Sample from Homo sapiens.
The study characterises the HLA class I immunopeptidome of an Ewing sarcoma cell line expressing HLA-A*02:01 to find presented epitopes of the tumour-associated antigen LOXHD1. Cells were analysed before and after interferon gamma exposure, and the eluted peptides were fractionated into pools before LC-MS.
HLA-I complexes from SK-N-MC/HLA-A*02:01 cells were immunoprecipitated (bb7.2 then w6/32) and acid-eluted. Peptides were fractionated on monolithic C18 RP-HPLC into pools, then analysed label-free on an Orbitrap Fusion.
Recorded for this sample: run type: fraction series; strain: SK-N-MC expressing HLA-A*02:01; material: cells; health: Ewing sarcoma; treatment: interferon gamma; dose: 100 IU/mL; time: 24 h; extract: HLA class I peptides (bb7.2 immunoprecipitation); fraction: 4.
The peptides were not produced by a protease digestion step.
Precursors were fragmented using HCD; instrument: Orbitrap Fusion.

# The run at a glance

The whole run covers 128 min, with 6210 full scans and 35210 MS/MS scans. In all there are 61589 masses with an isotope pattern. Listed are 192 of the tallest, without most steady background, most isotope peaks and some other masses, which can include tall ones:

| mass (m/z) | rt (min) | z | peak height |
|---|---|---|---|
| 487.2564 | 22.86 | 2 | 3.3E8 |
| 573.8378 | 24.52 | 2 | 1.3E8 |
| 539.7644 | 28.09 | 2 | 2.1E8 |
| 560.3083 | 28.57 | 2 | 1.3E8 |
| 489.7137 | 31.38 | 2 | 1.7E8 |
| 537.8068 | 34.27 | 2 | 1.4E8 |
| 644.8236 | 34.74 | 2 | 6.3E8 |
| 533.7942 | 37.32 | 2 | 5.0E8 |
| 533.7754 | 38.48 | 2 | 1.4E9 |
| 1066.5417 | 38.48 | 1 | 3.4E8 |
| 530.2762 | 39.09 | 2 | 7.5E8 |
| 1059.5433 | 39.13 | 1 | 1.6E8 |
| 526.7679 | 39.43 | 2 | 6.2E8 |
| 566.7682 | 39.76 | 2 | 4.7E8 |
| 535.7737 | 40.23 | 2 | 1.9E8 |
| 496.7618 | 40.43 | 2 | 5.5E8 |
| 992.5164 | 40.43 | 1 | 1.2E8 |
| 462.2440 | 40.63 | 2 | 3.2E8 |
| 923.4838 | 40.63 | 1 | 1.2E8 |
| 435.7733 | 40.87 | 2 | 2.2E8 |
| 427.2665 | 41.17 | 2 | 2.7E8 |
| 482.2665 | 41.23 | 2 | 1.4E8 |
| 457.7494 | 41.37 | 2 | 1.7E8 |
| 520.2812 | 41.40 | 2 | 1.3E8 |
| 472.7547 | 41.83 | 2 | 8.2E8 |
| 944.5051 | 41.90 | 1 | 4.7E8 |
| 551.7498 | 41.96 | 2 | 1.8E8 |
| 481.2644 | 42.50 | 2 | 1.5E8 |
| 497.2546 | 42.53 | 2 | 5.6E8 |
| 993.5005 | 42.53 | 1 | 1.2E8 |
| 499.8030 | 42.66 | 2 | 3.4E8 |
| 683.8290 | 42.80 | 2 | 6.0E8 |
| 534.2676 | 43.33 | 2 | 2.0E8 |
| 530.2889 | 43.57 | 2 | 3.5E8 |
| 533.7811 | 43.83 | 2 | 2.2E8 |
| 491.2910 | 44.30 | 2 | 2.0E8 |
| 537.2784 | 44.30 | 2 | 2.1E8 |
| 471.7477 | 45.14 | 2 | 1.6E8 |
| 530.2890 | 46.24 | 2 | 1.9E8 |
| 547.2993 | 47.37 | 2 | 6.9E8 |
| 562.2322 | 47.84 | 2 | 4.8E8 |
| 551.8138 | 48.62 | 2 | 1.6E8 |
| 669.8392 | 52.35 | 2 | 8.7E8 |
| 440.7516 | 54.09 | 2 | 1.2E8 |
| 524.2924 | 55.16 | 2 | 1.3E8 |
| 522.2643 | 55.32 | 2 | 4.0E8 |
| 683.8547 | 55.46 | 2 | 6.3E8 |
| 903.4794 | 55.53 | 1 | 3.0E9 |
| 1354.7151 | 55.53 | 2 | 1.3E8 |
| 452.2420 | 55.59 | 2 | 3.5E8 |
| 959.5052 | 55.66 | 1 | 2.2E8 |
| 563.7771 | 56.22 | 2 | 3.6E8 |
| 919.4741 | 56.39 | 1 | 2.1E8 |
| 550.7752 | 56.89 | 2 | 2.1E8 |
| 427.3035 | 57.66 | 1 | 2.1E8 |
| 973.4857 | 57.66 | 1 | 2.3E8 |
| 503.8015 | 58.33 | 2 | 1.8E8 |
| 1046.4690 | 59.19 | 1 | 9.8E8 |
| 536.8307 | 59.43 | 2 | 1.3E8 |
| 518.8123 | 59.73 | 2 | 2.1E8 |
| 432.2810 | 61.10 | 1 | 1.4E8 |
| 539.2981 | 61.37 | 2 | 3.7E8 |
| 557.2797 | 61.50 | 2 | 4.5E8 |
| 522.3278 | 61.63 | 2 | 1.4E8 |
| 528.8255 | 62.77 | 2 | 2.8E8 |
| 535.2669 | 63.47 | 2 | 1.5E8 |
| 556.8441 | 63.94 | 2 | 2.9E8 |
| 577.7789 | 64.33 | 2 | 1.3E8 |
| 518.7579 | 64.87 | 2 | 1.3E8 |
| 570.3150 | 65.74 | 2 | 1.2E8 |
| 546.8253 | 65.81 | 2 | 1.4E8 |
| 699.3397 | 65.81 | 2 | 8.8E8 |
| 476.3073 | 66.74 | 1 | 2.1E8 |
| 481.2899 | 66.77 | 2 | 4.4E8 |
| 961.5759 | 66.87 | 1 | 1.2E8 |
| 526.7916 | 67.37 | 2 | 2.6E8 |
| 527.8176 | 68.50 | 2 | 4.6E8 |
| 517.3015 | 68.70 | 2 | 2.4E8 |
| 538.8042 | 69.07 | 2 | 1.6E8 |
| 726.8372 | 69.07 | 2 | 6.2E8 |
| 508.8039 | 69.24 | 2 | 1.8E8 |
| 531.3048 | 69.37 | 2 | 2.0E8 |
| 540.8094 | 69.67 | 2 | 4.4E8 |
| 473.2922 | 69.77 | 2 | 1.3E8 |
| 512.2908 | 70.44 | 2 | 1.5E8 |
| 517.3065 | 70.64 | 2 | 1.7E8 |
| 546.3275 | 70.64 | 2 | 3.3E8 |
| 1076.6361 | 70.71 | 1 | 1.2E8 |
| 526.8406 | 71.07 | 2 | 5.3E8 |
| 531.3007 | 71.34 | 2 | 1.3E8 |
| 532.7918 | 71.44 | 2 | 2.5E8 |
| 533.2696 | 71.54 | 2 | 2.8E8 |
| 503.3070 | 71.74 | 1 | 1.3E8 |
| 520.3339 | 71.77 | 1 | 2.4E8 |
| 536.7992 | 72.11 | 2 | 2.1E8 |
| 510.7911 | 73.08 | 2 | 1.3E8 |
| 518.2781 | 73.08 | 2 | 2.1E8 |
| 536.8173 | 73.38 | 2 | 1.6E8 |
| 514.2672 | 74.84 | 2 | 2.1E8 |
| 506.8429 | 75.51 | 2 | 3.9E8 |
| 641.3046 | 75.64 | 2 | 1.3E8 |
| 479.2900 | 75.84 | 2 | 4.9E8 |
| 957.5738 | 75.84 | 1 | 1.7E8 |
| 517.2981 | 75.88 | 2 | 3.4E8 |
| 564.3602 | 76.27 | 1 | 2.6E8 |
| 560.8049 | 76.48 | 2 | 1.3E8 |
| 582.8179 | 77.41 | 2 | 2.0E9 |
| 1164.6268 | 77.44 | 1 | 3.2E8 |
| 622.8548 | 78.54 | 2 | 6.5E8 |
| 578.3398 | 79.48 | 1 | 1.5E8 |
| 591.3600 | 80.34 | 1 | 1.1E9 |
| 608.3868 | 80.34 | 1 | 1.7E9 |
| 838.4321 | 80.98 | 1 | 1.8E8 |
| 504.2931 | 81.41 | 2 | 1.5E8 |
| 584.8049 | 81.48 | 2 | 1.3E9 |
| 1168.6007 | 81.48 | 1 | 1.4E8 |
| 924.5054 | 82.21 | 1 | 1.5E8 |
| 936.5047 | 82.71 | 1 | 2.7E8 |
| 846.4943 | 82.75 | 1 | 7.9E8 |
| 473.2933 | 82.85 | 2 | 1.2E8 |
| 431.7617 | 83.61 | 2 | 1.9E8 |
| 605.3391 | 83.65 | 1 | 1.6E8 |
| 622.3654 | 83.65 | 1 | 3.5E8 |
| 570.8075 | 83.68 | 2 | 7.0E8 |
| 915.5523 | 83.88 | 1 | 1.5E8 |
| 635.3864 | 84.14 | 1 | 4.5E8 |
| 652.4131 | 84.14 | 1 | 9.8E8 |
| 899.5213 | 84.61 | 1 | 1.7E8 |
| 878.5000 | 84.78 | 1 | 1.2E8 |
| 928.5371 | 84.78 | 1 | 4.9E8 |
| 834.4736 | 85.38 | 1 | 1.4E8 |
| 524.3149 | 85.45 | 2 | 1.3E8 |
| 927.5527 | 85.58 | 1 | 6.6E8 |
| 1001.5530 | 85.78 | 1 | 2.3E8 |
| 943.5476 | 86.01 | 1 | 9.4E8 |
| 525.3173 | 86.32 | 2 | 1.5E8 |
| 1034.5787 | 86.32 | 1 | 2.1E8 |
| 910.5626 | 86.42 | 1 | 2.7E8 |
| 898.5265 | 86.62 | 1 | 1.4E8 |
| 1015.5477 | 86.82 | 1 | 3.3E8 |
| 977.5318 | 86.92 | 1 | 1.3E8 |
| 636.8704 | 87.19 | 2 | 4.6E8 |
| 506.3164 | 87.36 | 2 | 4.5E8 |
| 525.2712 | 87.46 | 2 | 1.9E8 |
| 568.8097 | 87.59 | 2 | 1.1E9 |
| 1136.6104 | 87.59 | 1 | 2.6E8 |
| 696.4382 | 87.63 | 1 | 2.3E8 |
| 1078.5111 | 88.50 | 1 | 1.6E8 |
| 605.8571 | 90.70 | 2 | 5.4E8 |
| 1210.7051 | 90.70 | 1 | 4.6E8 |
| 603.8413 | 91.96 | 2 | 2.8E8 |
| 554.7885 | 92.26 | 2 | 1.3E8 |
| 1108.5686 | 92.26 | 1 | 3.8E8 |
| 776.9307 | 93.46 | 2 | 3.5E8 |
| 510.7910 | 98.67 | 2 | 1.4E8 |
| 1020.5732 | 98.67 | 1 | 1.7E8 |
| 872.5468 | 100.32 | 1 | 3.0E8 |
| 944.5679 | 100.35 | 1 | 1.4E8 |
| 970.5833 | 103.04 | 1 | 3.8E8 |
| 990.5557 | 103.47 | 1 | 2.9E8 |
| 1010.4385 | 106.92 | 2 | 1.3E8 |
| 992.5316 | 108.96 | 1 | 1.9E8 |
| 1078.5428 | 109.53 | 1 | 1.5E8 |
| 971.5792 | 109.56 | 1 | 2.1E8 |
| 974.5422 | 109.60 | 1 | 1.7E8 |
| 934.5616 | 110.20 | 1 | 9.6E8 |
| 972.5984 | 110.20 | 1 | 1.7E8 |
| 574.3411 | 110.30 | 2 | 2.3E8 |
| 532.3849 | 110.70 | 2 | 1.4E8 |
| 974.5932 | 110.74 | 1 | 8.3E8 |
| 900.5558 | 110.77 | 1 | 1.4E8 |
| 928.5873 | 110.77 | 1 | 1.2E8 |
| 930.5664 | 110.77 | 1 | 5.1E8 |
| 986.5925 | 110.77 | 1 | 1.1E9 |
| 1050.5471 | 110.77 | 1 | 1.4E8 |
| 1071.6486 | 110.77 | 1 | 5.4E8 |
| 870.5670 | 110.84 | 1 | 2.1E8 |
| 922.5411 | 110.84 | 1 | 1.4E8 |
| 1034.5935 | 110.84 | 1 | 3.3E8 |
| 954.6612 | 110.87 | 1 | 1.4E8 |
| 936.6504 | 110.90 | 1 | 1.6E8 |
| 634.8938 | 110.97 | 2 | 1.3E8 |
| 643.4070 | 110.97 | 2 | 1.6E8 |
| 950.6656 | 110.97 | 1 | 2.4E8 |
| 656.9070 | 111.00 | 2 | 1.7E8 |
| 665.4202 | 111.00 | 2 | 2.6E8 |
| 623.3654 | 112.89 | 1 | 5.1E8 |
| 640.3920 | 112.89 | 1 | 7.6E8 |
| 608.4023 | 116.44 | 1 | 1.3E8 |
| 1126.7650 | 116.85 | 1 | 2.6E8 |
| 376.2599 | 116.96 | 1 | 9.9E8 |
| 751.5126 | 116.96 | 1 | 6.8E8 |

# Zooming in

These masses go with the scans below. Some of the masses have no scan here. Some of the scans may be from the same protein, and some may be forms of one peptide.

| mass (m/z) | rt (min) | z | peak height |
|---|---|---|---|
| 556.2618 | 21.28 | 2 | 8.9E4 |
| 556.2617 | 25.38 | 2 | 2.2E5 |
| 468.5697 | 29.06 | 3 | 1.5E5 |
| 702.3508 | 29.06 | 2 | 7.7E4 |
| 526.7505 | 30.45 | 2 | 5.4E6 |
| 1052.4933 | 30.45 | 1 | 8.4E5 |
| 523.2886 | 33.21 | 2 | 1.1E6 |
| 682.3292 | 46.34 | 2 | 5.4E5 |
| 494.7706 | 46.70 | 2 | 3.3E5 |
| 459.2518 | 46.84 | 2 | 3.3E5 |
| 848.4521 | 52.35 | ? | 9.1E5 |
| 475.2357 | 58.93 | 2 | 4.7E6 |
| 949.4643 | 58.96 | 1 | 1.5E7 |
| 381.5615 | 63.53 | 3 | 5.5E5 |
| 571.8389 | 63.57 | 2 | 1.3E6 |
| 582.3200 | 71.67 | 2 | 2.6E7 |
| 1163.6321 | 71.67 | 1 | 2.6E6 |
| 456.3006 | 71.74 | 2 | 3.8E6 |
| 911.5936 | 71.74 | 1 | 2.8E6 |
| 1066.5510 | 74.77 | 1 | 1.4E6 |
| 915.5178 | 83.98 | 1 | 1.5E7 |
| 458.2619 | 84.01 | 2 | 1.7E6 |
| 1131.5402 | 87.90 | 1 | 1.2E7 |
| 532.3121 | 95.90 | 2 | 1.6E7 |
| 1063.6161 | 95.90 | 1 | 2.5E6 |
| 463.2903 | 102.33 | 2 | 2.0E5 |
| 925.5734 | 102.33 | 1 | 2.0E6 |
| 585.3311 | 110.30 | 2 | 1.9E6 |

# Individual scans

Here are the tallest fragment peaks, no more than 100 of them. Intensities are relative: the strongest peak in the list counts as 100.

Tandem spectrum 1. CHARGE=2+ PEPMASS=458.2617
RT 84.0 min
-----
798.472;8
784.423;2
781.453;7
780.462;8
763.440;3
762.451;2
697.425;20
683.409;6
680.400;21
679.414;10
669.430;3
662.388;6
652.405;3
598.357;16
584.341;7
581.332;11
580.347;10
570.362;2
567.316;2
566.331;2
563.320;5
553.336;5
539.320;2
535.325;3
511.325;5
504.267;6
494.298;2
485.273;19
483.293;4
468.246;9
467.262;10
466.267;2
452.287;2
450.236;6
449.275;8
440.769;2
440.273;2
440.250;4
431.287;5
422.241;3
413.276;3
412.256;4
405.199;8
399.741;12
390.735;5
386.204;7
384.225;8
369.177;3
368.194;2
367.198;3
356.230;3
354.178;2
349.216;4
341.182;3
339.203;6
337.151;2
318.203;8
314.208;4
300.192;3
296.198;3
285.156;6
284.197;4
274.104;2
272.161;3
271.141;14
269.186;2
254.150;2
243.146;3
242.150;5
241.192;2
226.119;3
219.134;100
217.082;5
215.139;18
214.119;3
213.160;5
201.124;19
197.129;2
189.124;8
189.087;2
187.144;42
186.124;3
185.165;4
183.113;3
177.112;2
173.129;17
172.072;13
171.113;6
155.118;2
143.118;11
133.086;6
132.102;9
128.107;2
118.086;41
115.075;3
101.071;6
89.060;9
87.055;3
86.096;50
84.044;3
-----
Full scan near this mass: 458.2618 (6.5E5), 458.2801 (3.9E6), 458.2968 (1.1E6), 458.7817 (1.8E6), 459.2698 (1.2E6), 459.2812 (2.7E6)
Interpreted peaks: 132.102 -> y1, 189.124 -> y2, 405.199 -> y4, 504.267 -> y5, 171.113 -> b2, 284.197 -> b3, 412.256 -> b4, 511.325 -> b5, 598.357 -> b6, 784.423 -> b8, 494.298 -> b5-NH3, 580.347 -> b6-H2O, 581.332 -> b6-NH3, 143.118 -> a2, 570.362 -> a6, 84.044 -> immonium E-H2O, 86.096 -> immonium L/I, 101.071 -> immonium Q
Top hit: GLLQVSEGL
Confidence: 99%
Source protein: SCY1-like protein 2 (SCYL2, Q6P3W7)
Probably mixed in: TLGNVLVTV/2 at m/z 458.28, with 118.086 -> y1, 215.139 -> b2, 219.134 -> y2, 272.161 -> b3, 318.203 -> y3, 386.204 -> b4, 431.287 -> y4, 485.273 -> b5, 697.425 -> b7, 798.472 -> b8

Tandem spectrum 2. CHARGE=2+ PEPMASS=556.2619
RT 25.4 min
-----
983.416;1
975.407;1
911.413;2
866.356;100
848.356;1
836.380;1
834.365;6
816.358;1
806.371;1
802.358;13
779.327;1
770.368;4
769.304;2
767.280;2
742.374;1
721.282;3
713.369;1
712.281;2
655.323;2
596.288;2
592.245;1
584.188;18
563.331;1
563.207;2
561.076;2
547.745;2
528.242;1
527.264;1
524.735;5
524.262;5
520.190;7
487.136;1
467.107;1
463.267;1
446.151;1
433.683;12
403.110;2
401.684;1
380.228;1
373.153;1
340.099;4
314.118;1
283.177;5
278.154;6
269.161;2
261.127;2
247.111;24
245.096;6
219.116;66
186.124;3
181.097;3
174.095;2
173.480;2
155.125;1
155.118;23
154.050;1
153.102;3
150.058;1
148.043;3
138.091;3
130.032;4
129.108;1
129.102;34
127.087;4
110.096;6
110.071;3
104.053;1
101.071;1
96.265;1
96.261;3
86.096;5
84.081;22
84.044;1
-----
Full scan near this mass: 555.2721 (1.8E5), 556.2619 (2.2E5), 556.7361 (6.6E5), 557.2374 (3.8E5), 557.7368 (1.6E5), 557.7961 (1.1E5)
Interpreted peaks: 150.058 -> y1, 278.154 -> y2, 836.380 -> y7, 983.416 -> y8, 592.245 -> b5, 721.282 -> b6, 834.365 -> b7, 261.127 -> y2-NH3, 373.153 -> b3-NH3, 528.242 -> b5-CH4SO, 770.368 -> b7-CH4SO, 816.358 -> b7-H2O, 806.371 -> a7, 524.262 -> prec-CH4SO++, 547.745 -> prec-NH3++, 84.044 -> immonium E-H2O, 84.081 -> immonium K-NH3, 86.096 -> immonium L/I, 104.053 -> immonium M
Top hit: KM(ox)NSDEIKM
Confidence: 90%
Source protein: Large subunit GTPase 1 homolog (LSG1, Q9H089)

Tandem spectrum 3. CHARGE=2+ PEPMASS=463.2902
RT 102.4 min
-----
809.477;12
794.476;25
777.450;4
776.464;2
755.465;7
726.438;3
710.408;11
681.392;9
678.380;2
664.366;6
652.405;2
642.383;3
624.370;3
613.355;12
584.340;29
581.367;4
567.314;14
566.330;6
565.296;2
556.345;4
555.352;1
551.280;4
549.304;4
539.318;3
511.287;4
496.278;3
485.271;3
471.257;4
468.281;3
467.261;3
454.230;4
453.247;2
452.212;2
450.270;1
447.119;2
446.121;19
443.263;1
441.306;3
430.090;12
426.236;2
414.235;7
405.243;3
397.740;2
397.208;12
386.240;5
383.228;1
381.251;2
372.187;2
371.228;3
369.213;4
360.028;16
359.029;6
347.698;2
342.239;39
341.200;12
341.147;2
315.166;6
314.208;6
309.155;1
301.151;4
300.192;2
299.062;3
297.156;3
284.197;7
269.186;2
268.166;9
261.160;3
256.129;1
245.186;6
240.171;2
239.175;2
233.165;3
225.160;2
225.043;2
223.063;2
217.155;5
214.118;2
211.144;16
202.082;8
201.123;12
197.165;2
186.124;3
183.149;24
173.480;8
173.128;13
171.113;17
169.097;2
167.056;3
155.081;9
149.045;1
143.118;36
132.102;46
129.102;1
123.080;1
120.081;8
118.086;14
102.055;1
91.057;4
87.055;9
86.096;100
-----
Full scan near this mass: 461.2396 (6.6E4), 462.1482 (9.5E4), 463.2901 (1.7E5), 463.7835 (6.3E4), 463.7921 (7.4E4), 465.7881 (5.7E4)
Interpreted peaks: 132.102 -> y1, 245.186 -> y2, 342.239 -> y3, 441.306 -> y4, 555.352 -> y5, 642.383 -> y6, 755.465 -> y7, 171.113 -> b2, 284.197 -> b3, 371.228 -> b4, 485.271 -> b5, 584.340 -> b6, 681.392 -> b7, 794.476 -> b8, 624.370 -> y6-H2O, 467.261 -> b5-H2O, 566.330 -> b6-H2O, 567.314 -> b6-NH3, 664.366 -> b7-NH3, 776.464 -> b8-H2O, 777.450 -> b8-NH3, 143.118 -> a2, 556.345 -> a6, 183.149 -> internal PI-CO, 186.124 -> internal NV-CO, 202.082 -> internal SN, 211.144 -> internal PI, 214.118 -> internal NV, 297.156 -> internal LSN-H2O, 301.151 -> internal SNV, 315.166 -> internal LSN, 414.235 -> internal LSNV, 86.096 -> immonium L/I, 87.055 -> immonium N
Top hit: GILSNVPII
Confidence: 99%
Source protein: Mitochondrial 10-formyltetrahydrofolate dehydrogenase (ALDH1L2, Q3SY69)
Probably mixed in: SLLPGLEVV/2 at m/z 463.78, with 118.086 -> y1, 201.123 -> b2, 217.155 -> y2, 314.208 -> b3, 468.281 -> b5, 581.367 -> b6, 613.355 -> y6, 710.408 -> b7, 726.438 -> y7, 809.477 -> b8

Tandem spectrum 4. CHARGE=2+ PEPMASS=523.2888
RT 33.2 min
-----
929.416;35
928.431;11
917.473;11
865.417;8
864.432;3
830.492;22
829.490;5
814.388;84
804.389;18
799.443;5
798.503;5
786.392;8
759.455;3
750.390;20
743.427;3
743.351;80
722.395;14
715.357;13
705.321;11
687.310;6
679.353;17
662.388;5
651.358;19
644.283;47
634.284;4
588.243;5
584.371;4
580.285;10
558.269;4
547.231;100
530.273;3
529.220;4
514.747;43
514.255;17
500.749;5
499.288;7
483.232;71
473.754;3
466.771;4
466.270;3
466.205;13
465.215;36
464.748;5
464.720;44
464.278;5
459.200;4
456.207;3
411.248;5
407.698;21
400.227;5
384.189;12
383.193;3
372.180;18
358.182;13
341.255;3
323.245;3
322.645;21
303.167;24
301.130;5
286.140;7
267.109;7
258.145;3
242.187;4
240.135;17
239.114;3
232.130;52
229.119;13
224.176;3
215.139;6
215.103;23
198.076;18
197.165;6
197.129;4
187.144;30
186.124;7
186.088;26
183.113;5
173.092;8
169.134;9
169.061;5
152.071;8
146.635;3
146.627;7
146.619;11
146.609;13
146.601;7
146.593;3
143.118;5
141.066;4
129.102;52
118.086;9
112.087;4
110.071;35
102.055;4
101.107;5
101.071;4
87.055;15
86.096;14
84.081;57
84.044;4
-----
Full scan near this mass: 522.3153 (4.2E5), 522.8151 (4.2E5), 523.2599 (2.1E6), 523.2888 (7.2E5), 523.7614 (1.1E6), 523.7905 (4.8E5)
Interpreted peaks: 118.086 -> y1, 384.189 -> y3, 634.284 -> y5, 705.321 -> y6, 804.389 -> y7, 917.473 -> y8, 242.187 -> b2, 341.255 -> b3, 662.388 -> b6, 799.443 -> b7, 400.227 -> b7++, 464.748 -> b8++, 229.119 -> y2-H2O, 687.310 -> y6-H2O, 224.176 -> b2-H2O, 323.245 -> b3-H2O, 101.107 -> a1, 84.044 -> immonium E-H2O, 84.081 -> immonium K-NH3, 86.096 -> immonium L/I, 102.055 -> immonium E, 110.071 -> immonium H
Top hit: KLVASYHEV
Confidence: 90%
Source protein: Rho GTPase-activating protein SYDE2 (SYDE2, Q5VT97)

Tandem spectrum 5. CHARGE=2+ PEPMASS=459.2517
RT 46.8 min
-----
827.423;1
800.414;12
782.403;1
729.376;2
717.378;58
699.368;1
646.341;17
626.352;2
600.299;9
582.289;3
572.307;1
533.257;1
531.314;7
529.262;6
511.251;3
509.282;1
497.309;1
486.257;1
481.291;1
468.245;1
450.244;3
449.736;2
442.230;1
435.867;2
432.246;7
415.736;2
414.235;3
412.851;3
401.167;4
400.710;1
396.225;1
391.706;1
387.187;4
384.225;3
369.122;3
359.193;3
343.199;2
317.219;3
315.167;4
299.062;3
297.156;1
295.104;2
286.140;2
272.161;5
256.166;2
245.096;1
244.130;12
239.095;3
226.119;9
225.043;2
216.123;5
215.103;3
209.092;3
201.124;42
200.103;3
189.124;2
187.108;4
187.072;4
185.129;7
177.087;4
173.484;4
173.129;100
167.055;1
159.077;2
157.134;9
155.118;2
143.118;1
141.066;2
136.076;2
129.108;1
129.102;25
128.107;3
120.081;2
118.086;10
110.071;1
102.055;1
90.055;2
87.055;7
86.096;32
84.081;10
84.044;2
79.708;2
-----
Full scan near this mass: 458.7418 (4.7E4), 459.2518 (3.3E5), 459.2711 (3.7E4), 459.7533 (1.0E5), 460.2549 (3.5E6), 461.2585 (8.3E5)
Interpreted peaks: 118.086 -> y1, 189.124 -> y2, 317.219 -> y3, 432.246 -> y4, 531.314 -> y5, 646.341 -> y6, 717.378 -> y7, 359.193 -> y7++, 415.736 -> y8++, 201.124 -> b2, 272.161 -> b3, 387.187 -> b4, 486.257 -> b5, 729.376 -> b7, 800.414 -> b8, 400.710 -> b8++, 414.235 -> y4-H2O, 699.368 -> y7-H2O, 468.245 -> b5-H2O, 782.403 -> b8-H2O, 391.706 -> b8-H2O++, 173.129 -> a2, 450.244 -> prec-H2O++, 157.134 -> internal LA-CO, 159.077 -> internal AD-CO, 185.129 -> internal LA, 187.072 -> internal AD, 187.108 -> internal DV-CO, 215.103 -> internal DV, 244.130 -> internal DK, 286.140 -> internal ADV, 315.167 -> internal DKA, 343.199 -> internal VDK, 401.167 -> internal ADVD, 84.081 -> immonium K-NH3, 86.096 -> immonium L/I
Top hit: SLADVDKAV
Confidence: 99%
Source protein: Mitochondrial 10-formyltetrahydrofolate dehydrogenase (ALDH1L2, Q3SY69)

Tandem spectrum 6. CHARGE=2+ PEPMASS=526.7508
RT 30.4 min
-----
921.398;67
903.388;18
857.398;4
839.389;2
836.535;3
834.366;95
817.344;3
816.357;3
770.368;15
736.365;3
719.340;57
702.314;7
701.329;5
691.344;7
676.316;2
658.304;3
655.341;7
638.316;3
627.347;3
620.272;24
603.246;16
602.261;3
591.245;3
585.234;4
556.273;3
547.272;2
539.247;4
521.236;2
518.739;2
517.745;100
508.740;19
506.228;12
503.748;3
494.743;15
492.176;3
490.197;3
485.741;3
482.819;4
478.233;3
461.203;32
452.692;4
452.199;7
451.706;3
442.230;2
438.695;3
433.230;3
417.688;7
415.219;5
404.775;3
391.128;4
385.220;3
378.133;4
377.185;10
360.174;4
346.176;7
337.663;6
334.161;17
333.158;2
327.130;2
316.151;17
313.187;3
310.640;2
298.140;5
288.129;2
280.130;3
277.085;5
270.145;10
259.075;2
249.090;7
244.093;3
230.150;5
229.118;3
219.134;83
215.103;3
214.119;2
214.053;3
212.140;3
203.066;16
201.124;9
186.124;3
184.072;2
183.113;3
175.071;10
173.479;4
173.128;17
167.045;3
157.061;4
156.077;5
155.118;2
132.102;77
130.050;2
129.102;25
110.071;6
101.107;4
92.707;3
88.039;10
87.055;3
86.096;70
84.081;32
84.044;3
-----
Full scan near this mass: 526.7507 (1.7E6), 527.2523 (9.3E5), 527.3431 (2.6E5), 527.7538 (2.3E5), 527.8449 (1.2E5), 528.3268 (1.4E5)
Interpreted peaks: 132.102 -> y1, 219.134 -> y2, 334.161 -> y3, 433.230 -> y4, 547.272 -> y5, 676.316 -> y6, 230.150 -> b2, 377.185 -> b3, 506.228 -> b4, 620.272 -> b5, 310.640 -> b5++, 719.340 -> b6, 360.174 -> b6++, 834.366 -> b7, 417.688 -> b7++, 921.398 -> b8, 461.203 -> b8++, 201.124 -> y2-H2O, 316.151 -> y3-H2O, 415.219 -> y4-H2O, 658.304 -> y6-H2O, 212.140 -> b2-H2O, 313.187 -> b3-CH4SO, 442.230 -> b4-CH4SO, 556.273 -> b5-CH4SO, 602.261 -> b5-H2O, 603.246 -> b5-NH3, 655.341 -> b6-CH4SO, 701.329 -> b6-H2O, 702.314 -> b6-NH3, 770.368 -> b7-CH4SO, 816.357 -> b7-H2O, 817.344 -> b7-NH3, 857.398 -> b8-CH4SO, 903.388 -> b8-H2O, 452.199 -> b8-H2O++, 452.692 -> b8-NH3++, 101.107 -> a1, 478.233 -> a4, 691.344 -> a6, 517.745 -> prec-H2O++, 175.071 -> internal DS-CO, 186.124 -> internal NV-CO, 203.066 -> internal DS, 214.119 -> internal NV, 215.103 -> internal VD, 244.093 -> internal EN, 249.090 -> internal TM(ox), 259.075 -> internal M(ox)E-H2O, 277.085 -> internal M(ox)E, 378.133 -> internal TM(ox)E, 391.128 -> internal M(ox)EN, 490.197 -> internal M(ox)ENV, 492.176 -> internal TM(ox)EN, 84.044 -> immonium E-H2O, 84.081 -> immonium K-NH3, 86.096 -> immonium L/I, 87.055 -> immonium N, 88.039 -> immonium D
Top hit: KTM(ox)ENVDSL
Confidence: 99%
Source protein: Paired amphipathic helix protein Sin3a (SIN3A, Q96ST3)

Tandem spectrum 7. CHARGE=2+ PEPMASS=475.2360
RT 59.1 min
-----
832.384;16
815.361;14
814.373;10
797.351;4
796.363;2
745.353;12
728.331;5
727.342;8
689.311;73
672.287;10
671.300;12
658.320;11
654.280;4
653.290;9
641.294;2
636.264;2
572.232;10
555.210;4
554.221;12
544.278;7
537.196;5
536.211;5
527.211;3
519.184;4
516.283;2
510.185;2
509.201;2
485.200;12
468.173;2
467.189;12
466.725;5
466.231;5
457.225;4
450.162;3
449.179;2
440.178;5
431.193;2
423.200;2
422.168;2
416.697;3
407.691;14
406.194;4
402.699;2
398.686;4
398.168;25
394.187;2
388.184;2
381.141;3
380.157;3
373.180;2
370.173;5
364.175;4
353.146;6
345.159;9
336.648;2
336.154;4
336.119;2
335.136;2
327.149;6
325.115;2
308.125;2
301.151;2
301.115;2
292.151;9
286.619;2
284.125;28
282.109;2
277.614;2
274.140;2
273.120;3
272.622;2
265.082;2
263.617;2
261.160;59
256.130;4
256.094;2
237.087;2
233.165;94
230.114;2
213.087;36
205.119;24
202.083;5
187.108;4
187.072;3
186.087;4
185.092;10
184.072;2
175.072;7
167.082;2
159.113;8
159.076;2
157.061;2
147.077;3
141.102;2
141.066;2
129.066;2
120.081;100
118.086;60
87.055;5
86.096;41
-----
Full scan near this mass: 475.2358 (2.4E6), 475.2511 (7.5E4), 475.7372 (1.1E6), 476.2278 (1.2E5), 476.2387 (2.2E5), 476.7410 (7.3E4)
Interpreted peaks: 118.086 -> y1, 205.119 -> y2, 292.151 -> y3, 406.194 -> y4, 689.311 -> y7, 261.160 -> b2, 544.278 -> b5, 658.320 -> b6, 745.353 -> b7, 832.384 -> b8, 187.108 -> y2-H2O, 274.140 -> y3-H2O, 388.184 -> y4-H2O, 671.300 -> y7-H2O, 672.287 -> y7-NH3, 641.294 -> b6-NH3, 727.342 -> b7-H2O, 728.331 -> b7-NH3, 814.373 -> b8-H2O, 815.361 -> b8-NH3, 233.165 -> a2, 516.283 -> a5, 466.231 -> prec-H2O++, 466.725 -> prec-NH3++, 147.077 -> internal SS-CO, 157.061 -> internal SS-H2O, 159.076 -> internal DA-CO, 175.072 -> internal SS, 184.072 -> internal NS-H2O, 185.092 -> internal PD-CO, 186.087 -> internal AN, 187.072 -> internal DA, 202.083 -> internal NS, 213.087 -> internal PD, 273.120 -> internal ANS, 284.125 -> internal PDA, 301.115 -> internal DAN, 398.168 -> internal PDAN, 485.200 -> internal PDANS, 572.232 -> internal PDANSS, 86.096 -> immonium L/I, 87.055 -> immonium N, 120.081 -> immonium F
Top hit: FLPDANSSV
Confidence: 99%
Source protein: Paired amphipathic helix protein Sin3a (SIN3A, Q96ST3)

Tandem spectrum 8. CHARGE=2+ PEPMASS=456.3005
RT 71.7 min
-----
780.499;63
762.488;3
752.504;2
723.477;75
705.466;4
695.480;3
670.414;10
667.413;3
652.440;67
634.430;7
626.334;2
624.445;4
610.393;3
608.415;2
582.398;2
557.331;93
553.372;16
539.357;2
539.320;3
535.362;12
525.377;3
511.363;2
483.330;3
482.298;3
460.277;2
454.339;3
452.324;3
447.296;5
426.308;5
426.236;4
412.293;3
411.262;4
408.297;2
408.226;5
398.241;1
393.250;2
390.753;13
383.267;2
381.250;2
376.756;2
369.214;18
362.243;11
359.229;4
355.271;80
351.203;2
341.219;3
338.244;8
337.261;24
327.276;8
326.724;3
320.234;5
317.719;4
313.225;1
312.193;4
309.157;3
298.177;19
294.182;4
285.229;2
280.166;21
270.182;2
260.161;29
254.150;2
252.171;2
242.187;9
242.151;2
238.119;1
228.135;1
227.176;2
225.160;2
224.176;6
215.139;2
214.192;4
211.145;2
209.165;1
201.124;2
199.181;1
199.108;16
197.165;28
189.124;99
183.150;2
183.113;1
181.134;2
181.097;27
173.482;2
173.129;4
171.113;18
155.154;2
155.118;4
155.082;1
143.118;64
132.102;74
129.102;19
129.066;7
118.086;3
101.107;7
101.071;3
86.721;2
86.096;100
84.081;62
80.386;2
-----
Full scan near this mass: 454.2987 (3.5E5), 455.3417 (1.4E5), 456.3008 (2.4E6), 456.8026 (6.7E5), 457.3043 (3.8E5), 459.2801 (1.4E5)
Interpreted peaks: 132.102 -> y1, 189.124 -> y2, 260.161 -> y3, 359.229 -> y4, 460.277 -> y5, 557.331 -> y6, 670.414 -> y7, 242.187 -> b2, 355.271 -> b3, 452.324 -> b4, 553.372 -> b5, 652.440 -> b6, 326.724 -> b6++, 723.477 -> b7, 362.243 -> b7++, 780.499 -> b8, 390.753 -> b8++, 171.113 -> y2-H2O, 242.151 -> y3-H2O, 341.219 -> y4-H2O, 539.320 -> y6-H2O, 224.176 -> b2-H2O, 225.160 -> b2-NH3, 337.261 -> b3-H2O, 338.244 -> b3-NH3, 535.362 -> b5-H2O, 634.430 -> b6-H2O, 317.719 -> b6-H2O++, 705.466 -> b7-H2O, 762.488 -> b8-H2O, 101.107 -> a1, 214.192 -> a2, 327.276 -> a3, 525.377 -> a5, 624.445 -> a6, 695.480 -> a7, 752.504 -> a8, 447.296 -> prec-H2O++, 101.071 -> internal AG-CO, 129.066 -> internal AG, 173.129 -> internal TV-CO, 181.097 -> internal PT-H2O, 183.113 -> internal TV-H2O, 183.150 -> internal LP-CO, 199.108 -> internal PT, 199.181 -> internal LL-CO, 201.124 -> internal TV, 211.145 -> internal LP, 227.176 -> internal LL, 228.135 -> internal VAG, 280.166 -> internal PTV-H2O, 294.182 -> internal LPT-H2O, 298.177 -> internal PTV, 312.193 -> internal LPT, 369.214 -> internal PTVA, 411.262 -> internal LPTV, 426.236 -> internal PTVAG, 84.081 -> immonium K-NH3, 86.096 -> immonium L/I
Top hit: KLLPTVAGI
Confidence: 99%
Source protein: Lethal(3)malignant brain tumor-like protein 3 (L3MBTL3, Q96JM7)

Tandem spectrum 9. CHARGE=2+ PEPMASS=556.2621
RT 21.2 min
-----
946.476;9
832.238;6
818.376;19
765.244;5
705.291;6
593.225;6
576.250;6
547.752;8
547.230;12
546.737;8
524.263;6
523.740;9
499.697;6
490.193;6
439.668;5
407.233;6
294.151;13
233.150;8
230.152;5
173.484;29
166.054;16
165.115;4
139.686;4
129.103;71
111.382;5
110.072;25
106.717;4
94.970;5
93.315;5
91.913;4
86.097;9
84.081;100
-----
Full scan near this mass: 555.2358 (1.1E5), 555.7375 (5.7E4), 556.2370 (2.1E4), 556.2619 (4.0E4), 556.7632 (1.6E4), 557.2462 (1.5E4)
Interpreted peaks: 166.054 -> y1, 294.151 -> y2, 407.233 -> y3, 576.250 -> b5, 705.291 -> b6, 818.376 -> b7, 946.476 -> b8, 230.152 -> y2-CH4SO, 524.263 -> prec-CH4SO++, 547.752 -> prec-NH3++, 84.081 -> immonium K-NH3, 86.097 -> immonium L/I
Top hit: KMNSDEIKM(ox)
Confidence: 99%
Source protein: Large subunit GTPase 1 homolog (LSG1, Q9H089)

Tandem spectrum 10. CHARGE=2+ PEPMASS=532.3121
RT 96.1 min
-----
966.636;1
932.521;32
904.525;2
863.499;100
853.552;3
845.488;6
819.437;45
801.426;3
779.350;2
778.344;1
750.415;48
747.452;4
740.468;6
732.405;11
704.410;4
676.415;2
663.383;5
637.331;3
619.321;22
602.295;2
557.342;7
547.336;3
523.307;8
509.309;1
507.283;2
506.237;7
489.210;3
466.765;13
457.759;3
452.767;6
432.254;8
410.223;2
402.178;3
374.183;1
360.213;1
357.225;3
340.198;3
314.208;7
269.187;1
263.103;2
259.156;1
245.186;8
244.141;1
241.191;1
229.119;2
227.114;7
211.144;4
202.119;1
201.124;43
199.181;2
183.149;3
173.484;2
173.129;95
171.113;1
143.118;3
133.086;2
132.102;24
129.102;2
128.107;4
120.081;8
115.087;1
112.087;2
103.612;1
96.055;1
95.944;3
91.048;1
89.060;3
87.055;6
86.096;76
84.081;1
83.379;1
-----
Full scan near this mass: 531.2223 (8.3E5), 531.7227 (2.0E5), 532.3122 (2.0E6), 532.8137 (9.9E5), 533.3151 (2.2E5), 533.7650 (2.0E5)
Interpreted peaks: 132.102 -> y1, 245.186 -> y2, 360.213 -> y3, 507.283 -> y4, 663.383 -> y5, 750.415 -> y6, 863.499 -> y7, 432.254 -> y7++, 201.124 -> b2, 314.208 -> b3, 557.342 -> b5, 704.410 -> b6, 819.437 -> b7, 410.223 -> b7++, 932.521 -> b8, 466.765 -> b8++, 732.405 -> y6-H2O, 845.488 -> y7-H2O, 801.426 -> b7-H2O, 457.759 -> b8-H2O++, 173.129 -> a2, 676.415 -> a6, 904.525 -> a8, 523.307 -> prec-H2O++, 229.119 -> internal DL, 244.141 -> internal SR, 263.103 -> internal FD, 357.225 -> internal LSR, 506.237 -> internal SRFD, 86.096 -> immonium L/I, 112.087 -> immonium R-NH3, 120.081 -> immonium F
Top hit: SLLSRFDLL
Confidence: 99%
Source protein: DNA replication licensing factor MCM3 (MCM3, P25205)

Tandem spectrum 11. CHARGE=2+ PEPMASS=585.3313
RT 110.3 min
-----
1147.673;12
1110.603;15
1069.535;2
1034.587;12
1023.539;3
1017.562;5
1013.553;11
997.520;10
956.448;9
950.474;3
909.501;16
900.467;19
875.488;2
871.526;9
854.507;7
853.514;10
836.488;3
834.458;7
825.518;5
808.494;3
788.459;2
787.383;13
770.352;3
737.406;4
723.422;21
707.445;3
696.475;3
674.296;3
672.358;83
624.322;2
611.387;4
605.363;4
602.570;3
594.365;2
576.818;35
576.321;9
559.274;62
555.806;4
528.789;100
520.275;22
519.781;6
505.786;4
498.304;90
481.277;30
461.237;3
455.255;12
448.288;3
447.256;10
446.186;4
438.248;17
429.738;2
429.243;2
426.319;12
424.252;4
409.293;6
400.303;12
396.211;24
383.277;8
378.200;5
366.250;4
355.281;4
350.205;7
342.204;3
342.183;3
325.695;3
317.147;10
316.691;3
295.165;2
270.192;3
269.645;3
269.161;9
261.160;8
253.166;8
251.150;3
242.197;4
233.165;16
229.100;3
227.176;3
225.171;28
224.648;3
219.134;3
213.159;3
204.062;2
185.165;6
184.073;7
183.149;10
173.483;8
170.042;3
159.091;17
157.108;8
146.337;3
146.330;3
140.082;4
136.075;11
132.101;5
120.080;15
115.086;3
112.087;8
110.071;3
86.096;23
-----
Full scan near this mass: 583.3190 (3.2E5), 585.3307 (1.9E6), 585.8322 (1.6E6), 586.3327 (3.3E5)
Interpreted peaks: nothing assigned
Top hit: no peptide assigned

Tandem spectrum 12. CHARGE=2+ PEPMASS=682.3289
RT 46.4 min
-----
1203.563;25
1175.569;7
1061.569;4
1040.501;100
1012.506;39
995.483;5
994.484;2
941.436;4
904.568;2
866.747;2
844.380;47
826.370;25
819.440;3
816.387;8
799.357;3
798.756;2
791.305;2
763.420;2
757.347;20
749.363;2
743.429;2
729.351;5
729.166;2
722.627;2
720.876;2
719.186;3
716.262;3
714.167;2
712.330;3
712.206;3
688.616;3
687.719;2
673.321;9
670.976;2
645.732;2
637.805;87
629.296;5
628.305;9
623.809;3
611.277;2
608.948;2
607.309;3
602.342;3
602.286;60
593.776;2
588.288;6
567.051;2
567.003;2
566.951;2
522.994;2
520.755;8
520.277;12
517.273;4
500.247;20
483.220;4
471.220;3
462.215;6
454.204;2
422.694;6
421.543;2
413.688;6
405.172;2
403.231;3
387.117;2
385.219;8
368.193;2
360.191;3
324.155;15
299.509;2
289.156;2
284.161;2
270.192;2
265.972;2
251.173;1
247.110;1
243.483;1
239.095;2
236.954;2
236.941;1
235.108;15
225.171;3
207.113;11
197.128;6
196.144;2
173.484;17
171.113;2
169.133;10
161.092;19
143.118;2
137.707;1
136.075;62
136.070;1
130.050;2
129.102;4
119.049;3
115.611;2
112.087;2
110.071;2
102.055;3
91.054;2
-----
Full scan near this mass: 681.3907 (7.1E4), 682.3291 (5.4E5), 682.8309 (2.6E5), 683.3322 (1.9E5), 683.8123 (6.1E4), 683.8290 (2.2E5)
Interpreted peaks: 161.092 -> y2, 324.155 -> y3, 520.277 -> y5, 607.309 -> y6, 270.192 -> b2, 385.219 -> b3, 500.247 -> b4, 628.305 -> b5, 757.347 -> b6, 844.380 -> b7, 422.694 -> b7++, 941.436 -> b8, 471.220 -> b8++, 1040.501 -> b9, 520.755 -> b9++, 1203.563 -> b10, 602.286 -> b10++, 637.805 -> b11++, 368.193 -> b3-NH3, 483.220 -> b4-NH3, 611.277 -> b5-NH3, 826.370 -> b7-H2O, 413.688 -> b7-H2O++, 462.215 -> b8-H2O++, 593.776 -> b10-NH3++, 629.296 -> b11-NH3++, 729.351 -> a6, 816.387 -> a7, 1012.506 -> a9, 1175.569 -> a10, 673.321 -> prec-H2O++, 169.133 -> internal PV-CO, 197.128 -> internal PV, 207.113 -> internal YA-CO, 235.108 -> internal YA, 284.161 -> internal SPV, 360.191 -> internal PVY, 102.055 -> immonium E, 112.087 -> immonium R-NH3, 136.075 -> immonium Y
Top hit: RLDDQESPVYAA
Confidence: 99%
Source protein: Paired amphipathic helix protein Sin3a (SIN3A, Q96ST3)

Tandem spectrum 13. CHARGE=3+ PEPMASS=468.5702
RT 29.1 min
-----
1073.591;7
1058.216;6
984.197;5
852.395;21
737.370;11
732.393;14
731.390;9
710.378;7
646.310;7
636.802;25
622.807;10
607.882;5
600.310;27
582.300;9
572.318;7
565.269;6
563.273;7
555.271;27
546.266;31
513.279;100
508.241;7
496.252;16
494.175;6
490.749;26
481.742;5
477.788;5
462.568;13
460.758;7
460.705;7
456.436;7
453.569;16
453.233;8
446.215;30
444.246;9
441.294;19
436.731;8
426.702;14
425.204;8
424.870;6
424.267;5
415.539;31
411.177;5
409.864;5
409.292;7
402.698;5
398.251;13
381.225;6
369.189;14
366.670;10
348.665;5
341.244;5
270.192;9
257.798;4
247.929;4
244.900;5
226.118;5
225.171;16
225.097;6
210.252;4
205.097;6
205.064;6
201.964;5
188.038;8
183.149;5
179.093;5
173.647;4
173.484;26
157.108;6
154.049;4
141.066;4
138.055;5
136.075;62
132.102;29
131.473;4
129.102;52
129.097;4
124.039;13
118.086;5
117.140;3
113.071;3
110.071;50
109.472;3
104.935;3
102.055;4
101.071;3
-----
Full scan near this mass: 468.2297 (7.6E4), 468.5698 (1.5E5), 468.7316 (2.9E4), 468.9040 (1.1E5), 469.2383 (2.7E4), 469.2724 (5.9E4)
Interpreted peaks: 132.102 -> y1, 402.698 -> y6++, 446.215 -> y7++, 270.192 -> b2, 398.251 -> b3, 513.279 -> b4, 600.310 -> b5, 737.370 -> b6, 369.189 -> b6++, 852.395 -> b7, 426.702 -> b7++, 490.749 -> b8++, 555.271 -> b9++, 636.802 -> b10++, 381.225 -> b3-NH3, 496.252 -> b4-NH3, 582.300 -> b5-H2O, 481.742 -> b8-H2O++, 546.266 -> b9-H2O++, 572.318 -> a5, 462.568 -> prec-H2O+++, 225.097 -> internal SH, 101.071 -> immonium Q, 102.055 -> immonium E, 110.071 -> immonium H, 136.075 -> immonium Y
Top hit: RLQDSHDKEYI
Confidence: 99%
Source protein: SWI/SNF-related matrix-associated actin-dependent regulator of chromatin subfamily D member 3 (SMARCD3, Q6STE5)

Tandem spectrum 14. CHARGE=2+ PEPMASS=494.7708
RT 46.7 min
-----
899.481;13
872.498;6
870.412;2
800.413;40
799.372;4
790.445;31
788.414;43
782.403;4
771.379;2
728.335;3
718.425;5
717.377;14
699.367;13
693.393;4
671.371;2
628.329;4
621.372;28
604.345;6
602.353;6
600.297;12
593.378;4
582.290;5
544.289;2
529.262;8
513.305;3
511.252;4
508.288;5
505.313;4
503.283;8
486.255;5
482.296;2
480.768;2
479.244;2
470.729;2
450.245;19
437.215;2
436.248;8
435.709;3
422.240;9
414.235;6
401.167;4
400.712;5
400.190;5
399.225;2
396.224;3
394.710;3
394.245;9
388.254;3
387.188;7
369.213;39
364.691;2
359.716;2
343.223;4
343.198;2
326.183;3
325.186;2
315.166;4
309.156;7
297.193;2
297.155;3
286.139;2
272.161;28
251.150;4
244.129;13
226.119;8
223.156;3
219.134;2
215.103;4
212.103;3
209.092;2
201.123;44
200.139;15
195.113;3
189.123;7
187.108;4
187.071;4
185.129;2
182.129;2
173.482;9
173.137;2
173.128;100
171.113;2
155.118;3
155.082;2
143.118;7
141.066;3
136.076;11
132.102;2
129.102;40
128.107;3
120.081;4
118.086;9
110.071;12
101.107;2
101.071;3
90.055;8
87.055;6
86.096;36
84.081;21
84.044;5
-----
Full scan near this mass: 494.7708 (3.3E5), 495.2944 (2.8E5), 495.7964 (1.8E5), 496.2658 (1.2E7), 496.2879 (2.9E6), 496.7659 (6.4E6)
Compared with scan 5, this peptide measures about 71.04 Da heavier. Recurring here: that scan's b2, b3, b4, b5, b8 and b8++. Moved by the same mass: that scan's y1 to 189.123 (y2 here), y3 to 388.254 (y4 here), y4 to 503.283 (y5 here), y5 to 602.353 (y6 here), y6 to 717.377 (y7 here).
Interpreted peaks: 90.055 -> y1, 189.123 -> y2, 388.254 -> y4, 503.283 -> y5, 602.353 -> y6, 717.377 -> y7, 788.414 -> y8, 394.710 -> y8++, 201.123 -> b2, 272.161 -> b3, 387.188 -> b4, 486.255 -> b5, 800.413 -> b8, 400.712 -> b8++, 899.481 -> b9, 450.245 -> b9++, 171.113 -> y2-H2O, 699.367 -> y7-H2O, 782.403 -> b8-H2O, 173.128 -> a2, 185.129 -> internal LA, 187.071 -> internal AD, 187.108 -> internal DV-CO, 200.139 -> internal KA, 215.103 -> internal DV, 244.129 -> internal DK, 286.139 -> internal ADV, 315.166 -> internal DKA, 343.198 -> internal VDK, 399.225 -> internal LADV, 401.167 -> internal ADVD, 414.235 -> internal VDKA, 84.081 -> immonium K-NH3, 86.096 -> immonium L/I, 101.107 -> immonium K
Top hit: SLADVDKAVA
Confidence: 99%
Source protein: Mitochondrial 10-formyltetrahydrofolate dehydrogenase (ALDH1L2, Q3SY69)

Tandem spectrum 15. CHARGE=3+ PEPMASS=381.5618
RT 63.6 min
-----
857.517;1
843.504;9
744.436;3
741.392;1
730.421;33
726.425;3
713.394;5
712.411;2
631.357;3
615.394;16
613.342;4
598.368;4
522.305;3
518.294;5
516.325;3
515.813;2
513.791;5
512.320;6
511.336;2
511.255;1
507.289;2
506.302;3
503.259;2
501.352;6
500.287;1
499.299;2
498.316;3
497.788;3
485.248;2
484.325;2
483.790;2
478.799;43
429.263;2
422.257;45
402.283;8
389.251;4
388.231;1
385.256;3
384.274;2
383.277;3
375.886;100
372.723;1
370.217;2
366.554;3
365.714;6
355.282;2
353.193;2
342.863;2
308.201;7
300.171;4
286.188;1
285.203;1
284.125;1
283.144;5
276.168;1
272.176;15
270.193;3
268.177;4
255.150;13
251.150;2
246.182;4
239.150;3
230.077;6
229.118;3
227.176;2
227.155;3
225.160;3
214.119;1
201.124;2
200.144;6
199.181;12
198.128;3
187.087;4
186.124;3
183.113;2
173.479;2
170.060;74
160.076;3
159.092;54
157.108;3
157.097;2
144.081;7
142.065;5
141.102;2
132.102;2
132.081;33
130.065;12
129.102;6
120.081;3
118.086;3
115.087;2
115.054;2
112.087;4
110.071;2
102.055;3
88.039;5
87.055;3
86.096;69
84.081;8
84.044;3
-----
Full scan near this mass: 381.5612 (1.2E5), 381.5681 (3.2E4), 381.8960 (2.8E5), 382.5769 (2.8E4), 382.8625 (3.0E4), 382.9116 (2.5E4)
Interpreted peaks: 118.086 -> y1, 246.182 -> y2, 402.283 -> y3, 501.352 -> y4, 615.394 -> y5, 308.201 -> y5++, 730.421 -> y6, 365.714 -> y6++, 843.504 -> y7, 422.257 -> y7++, 478.799 -> y8++, 300.171 -> b2, 741.392 -> b6, 384.274 -> y3-H2O, 484.325 -> y4-NH3, 598.368 -> y5-NH3, 712.411 -> y6-H2O, 713.394 -> y6-NH3, 272.176 -> a2, 385.256 -> a3, 375.886 -> prec-NH3+++, 186.124 -> internal NV-CO, 199.181 -> internal LL-CO, 201.124 -> internal LD-CO, 214.119 -> internal NV, 227.176 -> internal LL, 229.118 -> internal LD, 230.077 -> internal DN, 285.203 -> internal RK, 370.217 -> internal NVR, 485.248 -> internal DNVR, 498.316 -> internal NVRK, 84.081 -> immonium K-NH3, 86.096 -> immonium L/I, 87.055 -> immonium N, 88.039 -> immonium D, 112.087 -> immonium R-NH3, 159.092 -> immonium W
Top hit: WLLDNVRKV
Confidence: 99%
Source protein: Glycerol kinase 3 (GK3, Q14409) (or a close relative)

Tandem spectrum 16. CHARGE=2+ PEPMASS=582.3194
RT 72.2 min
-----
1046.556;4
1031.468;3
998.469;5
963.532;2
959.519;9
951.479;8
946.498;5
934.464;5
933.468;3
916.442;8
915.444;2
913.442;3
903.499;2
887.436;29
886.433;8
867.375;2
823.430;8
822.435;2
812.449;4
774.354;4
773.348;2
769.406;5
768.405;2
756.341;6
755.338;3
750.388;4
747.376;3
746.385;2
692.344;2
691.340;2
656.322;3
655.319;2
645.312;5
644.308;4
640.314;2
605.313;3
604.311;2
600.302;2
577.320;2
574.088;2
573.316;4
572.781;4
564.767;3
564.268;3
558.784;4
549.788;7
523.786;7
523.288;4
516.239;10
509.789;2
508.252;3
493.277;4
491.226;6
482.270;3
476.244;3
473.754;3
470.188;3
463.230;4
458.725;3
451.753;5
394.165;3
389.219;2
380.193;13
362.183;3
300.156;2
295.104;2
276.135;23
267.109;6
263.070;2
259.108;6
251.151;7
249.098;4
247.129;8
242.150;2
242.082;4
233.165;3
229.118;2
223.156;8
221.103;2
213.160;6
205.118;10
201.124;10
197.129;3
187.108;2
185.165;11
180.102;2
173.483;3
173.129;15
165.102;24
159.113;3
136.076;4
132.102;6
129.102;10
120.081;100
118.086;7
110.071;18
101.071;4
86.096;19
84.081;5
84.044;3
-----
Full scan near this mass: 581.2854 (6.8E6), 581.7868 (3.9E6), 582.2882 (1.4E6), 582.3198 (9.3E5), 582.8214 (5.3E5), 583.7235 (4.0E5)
Interpreted peaks: 118.086 -> y1, 205.118 -> y2, 823.430 -> y7, 951.479 -> y8, 476.244 -> y8++, 213.160 -> b2, 812.449 -> b7, 959.519 -> b8, 1046.556 -> b9, 523.786 -> b9++, 187.108 -> y2-H2O, 933.468 -> y8-H2O, 934.464 -> y8-NH3, 185.165 -> a2, 573.316 -> prec-H2O++, 84.044 -> immonium Q-NH3, 84.081 -> immonium K-NH3, 86.096 -> immonium L/I, 101.071 -> immonium Q, 120.081 -> immonium F
Top hit: VLQDKDLFSV
Confidence: 99%
Source protein: Ubiquitin-like protein 7 (UBL7, Q96S82)
Probably mixed in: FQLEHIM(ox)DL/2 at m/z 581.29, with 132.102 -> y1, 247.129 -> y2, 276.135 -> b2, 389.219 -> b3, 394.165 -> y3, 644.308 -> y5, 655.319 -> b5, 768.405 -> b6, 773.348 -> y6, 886.433 -> y7, 915.444 -> b7

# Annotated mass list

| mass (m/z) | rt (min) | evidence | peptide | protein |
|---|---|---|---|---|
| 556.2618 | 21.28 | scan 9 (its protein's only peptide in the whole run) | KMNSDEIKM(ox) | LSG1 (rests on one peptide) |
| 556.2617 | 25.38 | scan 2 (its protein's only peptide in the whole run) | KM(ox)NSDEIKM | LSG1 (rests on one peptide) |
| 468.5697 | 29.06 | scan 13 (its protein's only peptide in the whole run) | RLQDSHDKEYI | SMARCD3 (rests on one peptide) |
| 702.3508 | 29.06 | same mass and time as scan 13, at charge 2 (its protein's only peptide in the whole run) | RLQDSHDKEYI | SMARCD3 (rests on one peptide) |
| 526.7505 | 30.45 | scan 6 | KTM(ox)ENVDSL | SIN3A |
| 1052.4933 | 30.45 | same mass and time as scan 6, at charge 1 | KTM(ox)ENVDSL | SIN3A |
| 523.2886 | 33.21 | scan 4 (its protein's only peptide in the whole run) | KLVASYHEV | SYDE2 (rests on one peptide) |
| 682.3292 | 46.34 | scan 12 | RLDDQESPVYAA | SIN3A |
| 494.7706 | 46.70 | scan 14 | SLADVDKAVA | ALDH1L2 |
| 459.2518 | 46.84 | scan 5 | SLADVDKAV | ALDH1L2 |
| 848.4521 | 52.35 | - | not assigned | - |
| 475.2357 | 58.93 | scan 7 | FLPDANSSV | SIN3A |
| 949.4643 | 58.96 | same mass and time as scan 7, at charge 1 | FLPDANSSV | SIN3A |
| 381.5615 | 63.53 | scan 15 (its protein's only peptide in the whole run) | WLLDNVRKV | GK3 (or a close relative) (rests on one peptide) |
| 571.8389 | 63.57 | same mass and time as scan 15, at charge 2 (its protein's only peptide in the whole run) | WLLDNVRKV | GK3 (or a close relative) (rests on one peptide) |
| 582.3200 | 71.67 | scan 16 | VLQDKDLFSV | UBL7 |
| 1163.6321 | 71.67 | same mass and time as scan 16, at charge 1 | VLQDKDLFSV | UBL7 |
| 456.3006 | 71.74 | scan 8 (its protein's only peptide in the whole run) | KLLPTVAGI | L3MBTL3 (rests on one peptide) |
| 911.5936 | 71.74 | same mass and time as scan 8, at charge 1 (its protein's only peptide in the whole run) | KLLPTVAGI | L3MBTL3 (rests on one peptide) |
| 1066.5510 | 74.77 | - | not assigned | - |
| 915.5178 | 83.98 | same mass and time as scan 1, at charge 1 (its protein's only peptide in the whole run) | GLLQVSEGL | SCYL2 (rests on one peptide) |
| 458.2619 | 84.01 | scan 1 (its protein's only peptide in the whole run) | GLLQVSEGL | SCYL2 (rests on one peptide) |
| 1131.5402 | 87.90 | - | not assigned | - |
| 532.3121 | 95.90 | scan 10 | SLLSRFDLL | MCM3 |
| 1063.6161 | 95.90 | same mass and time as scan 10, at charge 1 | SLLSRFDLL | MCM3 |
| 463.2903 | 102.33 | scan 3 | GILSNVPII | ALDH1L2 |
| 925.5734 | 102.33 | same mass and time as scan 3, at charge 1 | GILSNVPII | ALDH1L2 |
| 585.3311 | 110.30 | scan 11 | not assigned | - |

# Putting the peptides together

- Scans 3, 5 and 14: 3 peptides of Mitochondrial 10-formyltetrahydrofolate dehydrogenase (ALDH1L2, Q3SY69). These scans cover residues 354-362 and 478-487 of its 923 residues.
- Scans 6, 7 and 12: 3 peptides of Paired amphipathic helix protein Sin3a (SIN3A, Q96ST3). These scans cover residues 4-15, 379-387 and 1154-1162 of its 1273 residues.